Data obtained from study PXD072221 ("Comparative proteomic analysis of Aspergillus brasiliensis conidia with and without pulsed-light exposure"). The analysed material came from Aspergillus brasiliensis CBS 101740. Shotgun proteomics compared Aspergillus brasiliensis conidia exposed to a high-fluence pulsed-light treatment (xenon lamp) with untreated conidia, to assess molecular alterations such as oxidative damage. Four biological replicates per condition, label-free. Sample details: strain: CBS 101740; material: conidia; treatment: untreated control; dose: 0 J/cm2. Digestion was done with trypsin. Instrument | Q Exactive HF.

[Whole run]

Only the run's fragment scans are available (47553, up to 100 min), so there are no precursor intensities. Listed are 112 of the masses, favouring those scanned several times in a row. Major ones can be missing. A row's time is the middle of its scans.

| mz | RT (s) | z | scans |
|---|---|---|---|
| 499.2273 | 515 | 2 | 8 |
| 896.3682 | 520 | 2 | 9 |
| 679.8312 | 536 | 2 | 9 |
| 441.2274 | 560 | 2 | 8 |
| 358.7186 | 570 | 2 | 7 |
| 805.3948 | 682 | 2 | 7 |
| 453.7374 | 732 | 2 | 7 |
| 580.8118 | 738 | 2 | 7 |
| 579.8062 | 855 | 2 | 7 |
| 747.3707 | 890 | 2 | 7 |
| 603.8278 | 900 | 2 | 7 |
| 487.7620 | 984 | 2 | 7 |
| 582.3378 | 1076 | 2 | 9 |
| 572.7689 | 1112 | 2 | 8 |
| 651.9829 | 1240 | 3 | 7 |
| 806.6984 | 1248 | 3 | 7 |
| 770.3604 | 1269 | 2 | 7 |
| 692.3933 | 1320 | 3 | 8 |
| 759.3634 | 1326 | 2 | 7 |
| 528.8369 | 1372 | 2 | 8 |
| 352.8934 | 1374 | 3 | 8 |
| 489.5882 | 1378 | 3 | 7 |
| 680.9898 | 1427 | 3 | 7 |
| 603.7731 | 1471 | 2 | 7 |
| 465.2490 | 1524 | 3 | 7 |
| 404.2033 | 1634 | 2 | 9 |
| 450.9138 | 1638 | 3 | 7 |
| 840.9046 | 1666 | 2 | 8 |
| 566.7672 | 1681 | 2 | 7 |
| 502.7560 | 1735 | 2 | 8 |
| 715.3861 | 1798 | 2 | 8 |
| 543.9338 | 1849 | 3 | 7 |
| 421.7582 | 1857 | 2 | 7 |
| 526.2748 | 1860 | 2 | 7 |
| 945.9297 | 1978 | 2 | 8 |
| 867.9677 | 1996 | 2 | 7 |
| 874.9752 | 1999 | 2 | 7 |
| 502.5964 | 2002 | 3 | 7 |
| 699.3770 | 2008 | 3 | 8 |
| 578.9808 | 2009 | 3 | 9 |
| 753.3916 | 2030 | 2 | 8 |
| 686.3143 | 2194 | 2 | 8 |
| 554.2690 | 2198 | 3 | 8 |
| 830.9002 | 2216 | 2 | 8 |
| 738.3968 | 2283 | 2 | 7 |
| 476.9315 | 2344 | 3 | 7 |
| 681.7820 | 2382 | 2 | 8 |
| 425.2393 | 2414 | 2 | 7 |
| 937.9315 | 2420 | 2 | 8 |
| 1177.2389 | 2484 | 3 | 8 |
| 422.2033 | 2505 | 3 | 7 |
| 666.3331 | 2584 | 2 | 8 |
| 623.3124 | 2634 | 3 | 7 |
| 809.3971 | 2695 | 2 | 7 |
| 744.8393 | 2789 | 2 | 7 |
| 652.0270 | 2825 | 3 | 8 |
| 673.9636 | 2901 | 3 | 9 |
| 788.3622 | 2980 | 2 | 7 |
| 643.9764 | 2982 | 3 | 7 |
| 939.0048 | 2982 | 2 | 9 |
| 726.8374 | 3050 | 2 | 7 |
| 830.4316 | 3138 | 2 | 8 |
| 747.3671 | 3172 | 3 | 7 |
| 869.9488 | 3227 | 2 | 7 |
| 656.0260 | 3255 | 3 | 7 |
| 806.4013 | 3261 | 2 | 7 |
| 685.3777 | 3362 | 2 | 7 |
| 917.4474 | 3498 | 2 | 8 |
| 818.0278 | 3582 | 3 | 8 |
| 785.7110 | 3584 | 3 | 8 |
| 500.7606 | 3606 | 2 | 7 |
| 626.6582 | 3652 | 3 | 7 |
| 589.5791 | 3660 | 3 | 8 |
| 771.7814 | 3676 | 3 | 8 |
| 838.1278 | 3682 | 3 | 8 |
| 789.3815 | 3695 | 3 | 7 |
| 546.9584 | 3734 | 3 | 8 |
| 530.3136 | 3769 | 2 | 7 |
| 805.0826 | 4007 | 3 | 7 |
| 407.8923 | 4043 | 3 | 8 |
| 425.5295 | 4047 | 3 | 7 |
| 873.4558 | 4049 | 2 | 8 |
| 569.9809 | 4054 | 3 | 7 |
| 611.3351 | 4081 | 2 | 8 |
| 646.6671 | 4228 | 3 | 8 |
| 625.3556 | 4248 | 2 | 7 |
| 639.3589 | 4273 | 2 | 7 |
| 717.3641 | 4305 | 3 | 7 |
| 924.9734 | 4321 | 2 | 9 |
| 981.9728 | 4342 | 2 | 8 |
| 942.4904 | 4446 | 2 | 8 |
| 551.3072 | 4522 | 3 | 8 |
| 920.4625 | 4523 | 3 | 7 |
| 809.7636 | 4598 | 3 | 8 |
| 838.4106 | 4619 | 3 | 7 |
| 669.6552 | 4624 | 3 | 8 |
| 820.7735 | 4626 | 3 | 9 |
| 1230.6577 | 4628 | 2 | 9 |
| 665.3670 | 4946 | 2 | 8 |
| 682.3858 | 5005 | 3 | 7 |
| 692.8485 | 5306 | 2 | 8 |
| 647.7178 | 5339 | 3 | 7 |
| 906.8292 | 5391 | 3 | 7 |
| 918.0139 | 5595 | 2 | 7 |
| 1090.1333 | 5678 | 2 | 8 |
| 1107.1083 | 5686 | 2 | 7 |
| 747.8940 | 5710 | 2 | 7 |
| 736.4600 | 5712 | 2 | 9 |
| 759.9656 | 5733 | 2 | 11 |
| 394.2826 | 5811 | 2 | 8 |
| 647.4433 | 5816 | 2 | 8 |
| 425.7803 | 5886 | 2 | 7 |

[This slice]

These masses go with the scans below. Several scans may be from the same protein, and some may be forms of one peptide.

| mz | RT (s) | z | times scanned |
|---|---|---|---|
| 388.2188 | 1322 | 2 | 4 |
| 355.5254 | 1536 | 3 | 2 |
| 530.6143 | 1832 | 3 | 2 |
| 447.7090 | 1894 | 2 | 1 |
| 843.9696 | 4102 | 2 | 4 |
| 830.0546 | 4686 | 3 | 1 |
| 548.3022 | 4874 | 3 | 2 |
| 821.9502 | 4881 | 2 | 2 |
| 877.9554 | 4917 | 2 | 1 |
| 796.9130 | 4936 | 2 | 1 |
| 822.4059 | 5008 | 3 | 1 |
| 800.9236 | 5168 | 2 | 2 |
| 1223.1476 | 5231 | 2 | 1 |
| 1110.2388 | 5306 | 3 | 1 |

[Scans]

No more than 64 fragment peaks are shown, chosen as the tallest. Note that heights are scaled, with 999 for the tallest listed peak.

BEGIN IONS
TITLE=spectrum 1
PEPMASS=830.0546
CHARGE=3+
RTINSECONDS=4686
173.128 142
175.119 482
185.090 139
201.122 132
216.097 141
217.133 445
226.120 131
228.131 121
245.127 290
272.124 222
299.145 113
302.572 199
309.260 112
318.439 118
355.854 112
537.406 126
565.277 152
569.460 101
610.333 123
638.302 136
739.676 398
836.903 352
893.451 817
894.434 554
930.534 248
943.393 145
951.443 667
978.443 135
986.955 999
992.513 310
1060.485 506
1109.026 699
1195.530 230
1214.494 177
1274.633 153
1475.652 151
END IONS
First choice: VGDPFANDTFQGPQVSQLQFDR plus a sodium ion in place of a proton (+21.982 Da), site not determined - 40%; else something else - 60%
Protein: Aldehyde dehydrogenase (ASPBRDRAFT_194438, A0A1L9UPC5), if the peptide is right
Interpreted peaks: 175.119 [y1]; 565.277 [y4]; 893.451 [y7]; 992.513 [y8]; 1274.633 [y11]; 894.434 [y15²⁺]; 951.443 [y16²⁺]; 986.955 [y17²⁺]; 1060.485 [y18²⁺]; 1109.026 [y19²⁺]; 272.124 [b3]; 1214.494 [b11]; 978.443 [y17-NH3²⁺]; 216.097 [int SQ]; 217.133 [int PF-CO]; 226.120 [int PQ]; 245.127 [int PF]

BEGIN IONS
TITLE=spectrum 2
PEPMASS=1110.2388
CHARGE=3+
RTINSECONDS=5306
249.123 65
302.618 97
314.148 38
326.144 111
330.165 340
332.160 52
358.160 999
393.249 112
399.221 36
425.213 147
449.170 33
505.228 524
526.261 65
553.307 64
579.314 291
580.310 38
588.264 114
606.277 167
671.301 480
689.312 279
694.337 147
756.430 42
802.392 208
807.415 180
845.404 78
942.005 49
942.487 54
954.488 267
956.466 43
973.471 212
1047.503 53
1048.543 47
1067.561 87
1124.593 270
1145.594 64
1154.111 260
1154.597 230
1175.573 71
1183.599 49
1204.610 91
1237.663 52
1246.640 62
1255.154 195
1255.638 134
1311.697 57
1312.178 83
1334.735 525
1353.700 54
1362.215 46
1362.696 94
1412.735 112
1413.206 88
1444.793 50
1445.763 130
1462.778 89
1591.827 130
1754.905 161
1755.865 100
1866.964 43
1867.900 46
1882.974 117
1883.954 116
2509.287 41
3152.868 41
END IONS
First choice: [Acetyl]-SDLFTTITTPNNVKYEQPLGLFIDGEFVK - 99%
Protein: Aldehyde dehydrogenase (ASPBRDRAFT_194438, A0A1L9UPC5)
Interpreted peaks: 393.249 [y3]; 579.314 [y5]; 694.337 [y6]; 807.415 [y7]; 954.488 [y8]; 1067.561 [y9]; 1124.593 [y10]; 1237.663 [y11]; 1334.735 [y12]; 1462.778 [y13]; 1591.827 [y14]; 1754.905 [y15]; 1882.974 [y16]; 942.005 [y16²⁺]; 1048.543 [y18²⁺]; 1154.111 [y20²⁺]; 1204.610 [y21²⁺]; 2509.287 [y22]; 1255.154 [y22²⁺]; 1311.697 [y23²⁺]; 1362.215 [y24²⁺]; 1412.735 [y25²⁺]; 358.160 [b3]; 505.228 [b4]; 606.277 [b5]; 1444.793 [y13-H2O]; 1445.763 [y13-NH3]; 1145.594 [y20-NH3²⁺]; 1246.640 [y22-NH3²⁺]; 1353.700 [y24-NH3²⁺]; 588.264 [b5-H2O]; 689.312 [b6-H2O]; 802.392 [b7-H2O]; 330.165 [a3]; 249.123 [int FT]; 326.144 [int PNN]; 425.213 [int PNNV]; 553.307 [int PNNVK]

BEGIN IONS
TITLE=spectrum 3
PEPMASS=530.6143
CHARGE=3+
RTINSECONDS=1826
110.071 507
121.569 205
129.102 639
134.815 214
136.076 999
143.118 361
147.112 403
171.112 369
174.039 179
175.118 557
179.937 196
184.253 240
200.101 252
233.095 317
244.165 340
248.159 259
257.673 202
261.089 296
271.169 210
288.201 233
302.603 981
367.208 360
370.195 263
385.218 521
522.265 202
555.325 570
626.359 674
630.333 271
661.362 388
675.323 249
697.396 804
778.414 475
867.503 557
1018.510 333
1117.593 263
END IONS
First choice: IGNSTSYGLAAGIHTK - 99%
Protein: Aldehyde dehydrogenase (ASPBRDRAFT_194438, A0A1L9UPC5)
Interpreted peaks: 147.112 [y1]; 248.159 [y2]; 385.218 [y3]; 555.325 [y5]; 626.359 [y6]; 697.396 [y7]; 867.503 [y9]; 1117.593 [y11]; 171.112 [b2]; 129.102 [y1-H2O]; 367.208 [y3-H2O]; 143.118 [a2]; 200.101 [int AAG]; 110.071 [imm H]; 136.076 [imm Y]

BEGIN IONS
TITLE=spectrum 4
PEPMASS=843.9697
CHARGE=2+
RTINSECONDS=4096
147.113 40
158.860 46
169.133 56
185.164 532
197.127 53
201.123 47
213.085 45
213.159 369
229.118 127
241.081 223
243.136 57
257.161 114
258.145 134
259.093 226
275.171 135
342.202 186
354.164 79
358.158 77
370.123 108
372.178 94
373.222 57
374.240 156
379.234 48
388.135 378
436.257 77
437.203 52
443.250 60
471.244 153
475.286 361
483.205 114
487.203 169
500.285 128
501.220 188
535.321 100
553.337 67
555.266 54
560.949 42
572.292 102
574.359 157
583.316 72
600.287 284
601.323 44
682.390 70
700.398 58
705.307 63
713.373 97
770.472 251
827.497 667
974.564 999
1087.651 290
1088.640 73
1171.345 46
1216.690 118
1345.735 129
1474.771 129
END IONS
First choice: IVEEEIFGPVVTVQK - 99%
Protein: Aldehyde dehydrogenase (ASPBRDRAFT_194438, A0A1L9UPC5)
Interpreted peaks: 147.113 [y1]; 275.171 [y2]; 374.240 [y3]; 475.286 [y4]; 574.359 [y5]; 770.472 [y7]; 827.497 [y8]; 974.564 [y9]; 1087.651 [y10]; 1216.690 [y11]; 1345.735 [y12]; 1474.771 [y13]; 213.159 [b2]; 342.202 [b3]; 471.244 [b4]; 600.287 [b5]; 713.373 [b6]; 257.161 [y2-H2O]; 258.145 [y2-NH3]; 535.321 [y10-H2O²⁺]; 185.164 [a2]; 443.250 [a4]; 572.292 [a5]; 169.133 [int PV-CO]; 197.127 [int PV]; 201.123 [int VT]; 229.118 [int VE]; 241.081 [int EE-H2O]; 243.136 [int EI]; 259.093 [int EE]; 354.164 [int EEI-H2O]; 358.158 [int VEE]; 370.123 [int EEE-H2O]; 372.178 [int EEI]; 388.135 [int EEE]; 487.203 [int VEEE]; 501.220 [int EEEI]

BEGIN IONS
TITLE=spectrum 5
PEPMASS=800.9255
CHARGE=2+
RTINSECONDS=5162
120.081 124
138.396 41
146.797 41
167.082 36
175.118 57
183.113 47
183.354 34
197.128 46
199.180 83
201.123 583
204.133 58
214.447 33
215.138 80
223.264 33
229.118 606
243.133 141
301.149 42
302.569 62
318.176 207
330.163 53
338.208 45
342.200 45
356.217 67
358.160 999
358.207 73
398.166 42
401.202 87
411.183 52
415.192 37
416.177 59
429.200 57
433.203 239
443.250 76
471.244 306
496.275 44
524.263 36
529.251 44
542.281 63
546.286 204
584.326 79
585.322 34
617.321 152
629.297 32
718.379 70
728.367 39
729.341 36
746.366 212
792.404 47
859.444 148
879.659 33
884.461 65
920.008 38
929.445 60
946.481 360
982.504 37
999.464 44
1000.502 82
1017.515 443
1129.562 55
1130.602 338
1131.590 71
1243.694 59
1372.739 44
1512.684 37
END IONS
First choice: DLEILASIEALDNGK - 99%
Protein: Aldehyde dehydrogenase (ASPBRDRAFT_194438, A0A1L9UPC5)
Interpreted peaks: 204.133 [y2]; 318.176 [y3]; 433.203 [y4]; 546.286 [y5]; 617.321 [y6]; 746.366 [y7]; 859.444 [y8]; 946.481 [y9]; 1017.515 [y10]; 1130.602 [y11]; 1243.694 [y12]; 1372.739 [y13]; 229.118 [b2]; 358.160 [b3]; 471.244 [b4]; 584.326 [b5]; 301.149 [y3-NH3]; 415.192 [y4-H2O]; 416.177 [y4-NH3]; 729.341 [y7-NH3]; 201.123 [a2]; 330.163 [a3]; 443.250 [a4]; 792.404 [precursor-NH3²⁺]; 215.138 [int LE-CO]; 243.133 [int LE]; 338.208 [int LEI-H2O]; 356.217 [int LEI]; 401.202 [int ASIE]; 429.200 [int EALD]

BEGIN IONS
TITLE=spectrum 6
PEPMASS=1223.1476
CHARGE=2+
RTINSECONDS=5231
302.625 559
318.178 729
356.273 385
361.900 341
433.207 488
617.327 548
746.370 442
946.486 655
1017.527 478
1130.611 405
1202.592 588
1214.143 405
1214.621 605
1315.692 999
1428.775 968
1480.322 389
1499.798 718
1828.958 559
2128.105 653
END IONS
Compared with scan 5, the neutral mass is about 844.44 Da heavier. Shared peaks include that scan's y3, y4, y6, y7, y9, y10 and y11. Shifted by that mass: scan 5's b3 to 1202.592 (b10 here), b4 to 1315.692 (b11 here), b5 to 1428.775 (b12 here).
First choice: LADLFERDLEILASIEALDNGK - 90%
Protein: Aldehyde dehydrogenase (ASPBRDRAFT_194438, A0A1L9UPC5)
Interpreted peaks: 318.178 [y3]; 433.207 [y4]; 617.327 [y6]; 746.370 [y7]; 946.486 [y9]; 1017.527 [y10]; 1130.611 [y11]; 1202.592 [b10]; 1315.692 [b11]; 1428.775 [b12]; 1499.798 [b13]; 1828.958 [b16]; 2128.105 [b19]; 1214.143 [precursor-H2O²⁺]; 1214.621 [precursor-NH3²⁺]

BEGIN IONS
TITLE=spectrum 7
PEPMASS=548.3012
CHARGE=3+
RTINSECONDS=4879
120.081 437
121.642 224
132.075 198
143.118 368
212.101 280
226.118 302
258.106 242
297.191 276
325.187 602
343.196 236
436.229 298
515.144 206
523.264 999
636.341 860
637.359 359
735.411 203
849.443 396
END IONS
First choice: EAGIPAGVVNVISGFGR - 90%
Protein: Aldehyde dehydrogenase (ASPBRDRAFT_194438, A0A1L9UPC5)
Interpreted peaks: 436.229 [y4]; 523.264 [y5]; 636.341 [y6]; 735.411 [y7]; 849.443 [y8]; 258.106 [b3]; 226.118 [int PAG]; 325.187 [int PAGV]; 120.081 [imm F]

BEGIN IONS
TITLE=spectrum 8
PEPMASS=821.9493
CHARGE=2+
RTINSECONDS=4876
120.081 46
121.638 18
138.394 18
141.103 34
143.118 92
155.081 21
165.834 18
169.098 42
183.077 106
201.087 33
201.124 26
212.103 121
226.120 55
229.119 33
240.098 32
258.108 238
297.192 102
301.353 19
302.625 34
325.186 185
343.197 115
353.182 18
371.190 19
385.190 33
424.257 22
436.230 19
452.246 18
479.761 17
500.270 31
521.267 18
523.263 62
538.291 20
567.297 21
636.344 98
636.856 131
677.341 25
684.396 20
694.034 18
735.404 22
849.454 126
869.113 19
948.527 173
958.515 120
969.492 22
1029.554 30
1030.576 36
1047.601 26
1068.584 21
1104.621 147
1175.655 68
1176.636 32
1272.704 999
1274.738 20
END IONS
Same neutral mass as scan 7, in a different charge state and at about the same time. Shared peaks include that scan's b3, y4, y5, y6, y7 and y8.
First choice: EAGIPAGVVNVISGFGR - 99%
Protein: Aldehyde dehydrogenase (ASPBRDRAFT_194438, A0A1L9UPC5)
Interpreted peaks: 436.230 [y4]; 523.263 [y5]; 636.344 [y6]; 735.404 [y7]; 849.454 [y8]; 948.527 [y9]; 1047.601 [y10]; 1104.621 [y11]; 1175.655 [y12]; 1272.704 [y13]; 636.856 [y13²⁺]; 201.087 [b2]; 258.108 [b3]; 371.190 [b4]; 1030.576 [y10-NH3]; 684.396 [y14-H2O²⁺]; 183.077 [b2-H2O]; 240.098 [b3-H2O]; 353.182 [b4-H2O]; 521.267 [b6-H2O]; 343.197 [a4]; 141.103 [int PA-CO]; 169.098 [int PA]; 201.124 [int IS]; 226.120 [int PAG]; 325.186 [int PAGV]; 424.257 [int PAGVV]; 120.081 [imm F]

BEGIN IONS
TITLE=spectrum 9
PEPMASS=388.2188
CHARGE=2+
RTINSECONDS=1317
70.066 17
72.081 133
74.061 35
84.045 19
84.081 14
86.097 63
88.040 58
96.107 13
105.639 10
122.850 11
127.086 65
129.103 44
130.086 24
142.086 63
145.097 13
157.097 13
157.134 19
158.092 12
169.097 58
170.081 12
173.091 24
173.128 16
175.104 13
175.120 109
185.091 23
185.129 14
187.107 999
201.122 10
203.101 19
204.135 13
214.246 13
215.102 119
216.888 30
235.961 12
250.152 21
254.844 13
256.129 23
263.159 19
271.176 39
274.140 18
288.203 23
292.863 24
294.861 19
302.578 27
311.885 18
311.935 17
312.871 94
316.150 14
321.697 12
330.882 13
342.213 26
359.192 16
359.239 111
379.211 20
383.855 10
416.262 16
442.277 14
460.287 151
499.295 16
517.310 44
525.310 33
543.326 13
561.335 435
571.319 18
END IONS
First choice: DVTTAIR - 98%
Protein: Aldehyde dehydrogenase (ASPBRDRAFT_194438, A0A1L9UPC5)
Interpreted peaks: 175.120 [y1]; 288.203 [y2]; 359.239 [y3]; 460.287 [y4]; 561.335 [y5]; 215.102 [b2]; 316.150 [b3]; 158.092 [y1-NH3]; 271.176 [y2-NH3]; 342.213 [y3-NH3]; 442.277 [y4-H2O]; 543.326 [y5-H2O]; 321.697 [y6-H2O²⁺]; 88.040 [a1]; 187.107 [a2]; 379.211 [precursor-H2O²⁺]; 145.097 [int TA-CO]; 157.134 [int AI-CO]; 173.091 [int TA]; 173.128 [int VT-CO]; 185.091 [int TT-H2O]; 185.129 [int AI]; 201.122 [int VT]; 203.101 [int TT]; 256.129 [int TTA-H2O]; 274.140 [int TTA]; 72.081 [imm V]; 74.061 [imm T]; 86.097 [imm L/I]

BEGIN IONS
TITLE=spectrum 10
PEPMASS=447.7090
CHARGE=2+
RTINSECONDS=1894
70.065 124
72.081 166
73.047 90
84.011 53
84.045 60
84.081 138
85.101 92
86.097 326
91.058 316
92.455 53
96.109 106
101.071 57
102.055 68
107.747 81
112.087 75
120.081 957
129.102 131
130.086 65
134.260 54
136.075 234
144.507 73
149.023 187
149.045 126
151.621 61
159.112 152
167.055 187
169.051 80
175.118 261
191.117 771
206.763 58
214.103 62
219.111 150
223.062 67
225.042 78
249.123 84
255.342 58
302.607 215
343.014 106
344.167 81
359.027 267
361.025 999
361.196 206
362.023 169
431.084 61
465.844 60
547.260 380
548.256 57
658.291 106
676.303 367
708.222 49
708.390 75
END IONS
First choice: AFEGEWR - 95%
Protein: Aldehyde dehydrogenase (ASPBRDRAFT_194438, A0A1L9UPC5)
Interpreted peaks: 175.118 [y1]; 361.196 [y2]; 547.260 [y4]; 676.303 [y5]; 219.111 [b2]; 344.167 [y2-NH3]; 658.291 [y5-H2O]; 191.117 [a2]; 84.045 [imm E-H2O]; 102.055 [imm E]; 112.087 [imm R-NH3]; 120.081 [imm F]

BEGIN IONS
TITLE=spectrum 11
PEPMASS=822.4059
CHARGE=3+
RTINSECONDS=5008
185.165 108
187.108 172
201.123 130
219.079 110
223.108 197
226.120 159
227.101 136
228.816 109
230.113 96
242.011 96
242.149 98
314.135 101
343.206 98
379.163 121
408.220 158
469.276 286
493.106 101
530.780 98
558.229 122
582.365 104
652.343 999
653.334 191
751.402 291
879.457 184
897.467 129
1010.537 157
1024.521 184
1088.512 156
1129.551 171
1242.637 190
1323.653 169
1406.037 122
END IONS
First choice: AGTVWVNSYNMLSYQVPFGGFK - 90%
Protein: Aldehyde dehydrogenase (ASPBRDRAFT_194438, A0A1L9UPC5)
Interpreted peaks: 408.220 [y4]; 652.343 [y6]; 751.402 [y7]; 879.457 [y8]; 1129.551 [y10]; 1242.637 [y11]; 230.113 [b3]

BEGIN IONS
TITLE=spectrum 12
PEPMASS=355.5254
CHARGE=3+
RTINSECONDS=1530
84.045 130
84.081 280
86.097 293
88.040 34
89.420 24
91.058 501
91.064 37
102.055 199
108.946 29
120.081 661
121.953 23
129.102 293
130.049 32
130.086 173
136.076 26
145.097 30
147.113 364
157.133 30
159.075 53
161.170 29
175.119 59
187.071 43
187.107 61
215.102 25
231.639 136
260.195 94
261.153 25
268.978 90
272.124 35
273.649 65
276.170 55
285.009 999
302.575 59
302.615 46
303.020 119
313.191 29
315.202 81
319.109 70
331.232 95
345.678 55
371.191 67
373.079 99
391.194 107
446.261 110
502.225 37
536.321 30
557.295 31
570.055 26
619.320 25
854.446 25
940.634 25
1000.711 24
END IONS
First choice: FKDVEDAIK - 99%
Protein: Aldehyde dehydrogenase (ASPBRDRAFT_194438, A0A1L9UPC5)
Interpreted peaks: 147.113 [y1]; 260.195 [y2]; 331.232 [y3]; 446.261 [y4]; 276.170 [b2]; 391.194 [b3]; 129.102 [y1-H2O]; 130.086 [y1-NH3]; 557.295 [y5-H2O]; 84.045 [imm E-H2O]; 84.081 [imm K-NH3]; 86.097 [imm L/I]; 88.040 [imm D]; 102.055 [imm E]; 120.081 [imm F]

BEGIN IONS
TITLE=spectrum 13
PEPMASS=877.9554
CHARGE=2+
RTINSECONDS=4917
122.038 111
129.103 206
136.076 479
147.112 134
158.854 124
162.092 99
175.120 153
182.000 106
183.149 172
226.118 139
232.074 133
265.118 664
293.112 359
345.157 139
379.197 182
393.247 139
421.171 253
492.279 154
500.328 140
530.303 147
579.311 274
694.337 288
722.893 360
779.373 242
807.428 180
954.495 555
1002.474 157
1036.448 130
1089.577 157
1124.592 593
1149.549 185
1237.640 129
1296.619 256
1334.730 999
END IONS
Relative to scan 2, this peptide measures about 1573.80 Da lighter. Shared peaks include that scan's y3, y5, y6, y7, y8, y10 and y12.
First choice: YEQPLGLFIDGEFVK - 99%
Protein: Aldehyde dehydrogenase (ASPBRDRAFT_194438, A0A1L9UPC5)
Interpreted peaks: 147.112 [y1]; 393.247 [y3]; 579.311 [y5]; 694.337 [y6]; 807.428 [y7]; 954.495 [y8]; 1124.592 [y10]; 1334.730 [y12]; 293.112 [b2]; 421.171 [b3]; 129.103 [y1-H2O]; 722.893 [y13-H2O²⁺]; 265.118 [a2]; 226.118 [int QP]; 136.076 [imm Y]

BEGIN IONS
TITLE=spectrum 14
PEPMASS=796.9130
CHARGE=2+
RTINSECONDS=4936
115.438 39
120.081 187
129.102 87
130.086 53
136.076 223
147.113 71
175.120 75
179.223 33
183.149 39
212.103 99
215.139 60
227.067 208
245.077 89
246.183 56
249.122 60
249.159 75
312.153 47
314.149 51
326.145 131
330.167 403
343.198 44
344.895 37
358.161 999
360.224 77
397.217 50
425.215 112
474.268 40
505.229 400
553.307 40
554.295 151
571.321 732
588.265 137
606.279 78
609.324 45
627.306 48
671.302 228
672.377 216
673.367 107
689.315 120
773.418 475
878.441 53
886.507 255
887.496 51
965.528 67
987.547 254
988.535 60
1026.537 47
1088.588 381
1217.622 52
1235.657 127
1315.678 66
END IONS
Against scan 2, this peptide measures about 1735.88 Da lighter. Recurring here: scan 2's b3, b4 and b5. Shifted by that mass: scan 2's y22 to 773.418 (y7 here).
First choice: [Acetyl]-SDLFTTITTPNNVK - 99%
Protein: Aldehyde dehydrogenase (ASPBRDRAFT_194438, A0A1L9UPC5)
Interpreted peaks: 147.113 [y1]; 246.183 [y2]; 360.224 [y3]; 474.268 [y4]; 571.321 [y5]; 773.418 [y7]; 886.507 [y8]; 987.547 [y9]; 1088.588 [y10]; 1235.657 [y11]; 245.077 [b2]; 358.161 [b3]; 505.229 [b4]; 606.279 [b5]; 129.102 [y1-H2O]; 130.086 [y1-NH3]; 343.198 [y3-NH3]; 554.295 [y5-NH3]; 609.324 [y11-H2O²⁺]; 227.067 [b2-H2O]; 588.265 [b5-H2O]; 689.315 [b6-H2O]; 330.167 [a3]; 212.103 [int PN]; 215.139 [int TI]; 249.122 [int FT]; 326.145 [int PNN]; 425.215 [int PNNV]; 120.081 [imm F]

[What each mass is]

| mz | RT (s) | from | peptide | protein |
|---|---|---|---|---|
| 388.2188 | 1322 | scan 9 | DVTTAIR | Aldehyde dehydrogenase (A0A1L9UPC5) |
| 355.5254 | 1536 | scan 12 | FKDVEDAIK | Aldehyde dehydrogenase (A0A1L9UPC5) |
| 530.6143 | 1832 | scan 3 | IGNSTSYGLAAGIHTK | Aldehyde dehydrogenase (A0A1L9UPC5) |
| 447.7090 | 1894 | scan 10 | AFEGEWR | Aldehyde dehydrogenase (A0A1L9UPC5) |
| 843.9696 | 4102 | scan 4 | IVEEEIFGPVVTVQK | Aldehyde dehydrogenase (A0A1L9UPC5) |
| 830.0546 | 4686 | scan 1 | VGDPFANDTFQGPQVSQLQFDR, carrying a sodium ion in place of a proton (+21.982 Da) at an undetermined site (only a guess) | Aldehyde dehydrogenase (A0A1L9UPC5), if the peptide is right |
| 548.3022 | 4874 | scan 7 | EAGIPAGVVNVISGFGR | Aldehyde dehydrogenase (A0A1L9UPC5) |
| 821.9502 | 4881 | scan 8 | EAGIPAGVVNVISGFGR | Aldehyde dehydrogenase (A0A1L9UPC5) |
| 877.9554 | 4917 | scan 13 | YEQPLGLFIDGEFVK | Aldehyde dehydrogenase (A0A1L9UPC5) |
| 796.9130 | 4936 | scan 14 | [Acetyl]-SDLFTTITTPNNVK | Aldehyde dehydrogenase (A0A1L9UPC5) |
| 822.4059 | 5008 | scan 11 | AGTVWVNSYNMLSYQVPFGGFK | Aldehyde dehydrogenase (A0A1L9UPC5) |
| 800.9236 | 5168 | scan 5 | DLEILASIEALDNGK | Aldehyde dehydrogenase (A0A1L9UPC5) |
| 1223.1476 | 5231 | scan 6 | LADLFERDLEILASIEALDNGK | Aldehyde dehydrogenase (A0A1L9UPC5) |
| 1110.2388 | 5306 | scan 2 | [Acetyl]-SDLFTTITTPNNVKYEQPLGLFIDGEFVK | Aldehyde dehydrogenase (A0A1L9UPC5) |

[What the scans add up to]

- Scans 2, 3, 4, 5, 6, 7, 8, 9, 10, 11, 12, 13 and 14: 12 peptides of Aldehyde dehydrogenase (ASPBRDRAFT_194438, A0A1L9UPC5). These scans cover residues 2-30, 69-75, 89-110, 207-223, 392-438 and 445-466 of its 497 residues. Scan 1 may belong here too.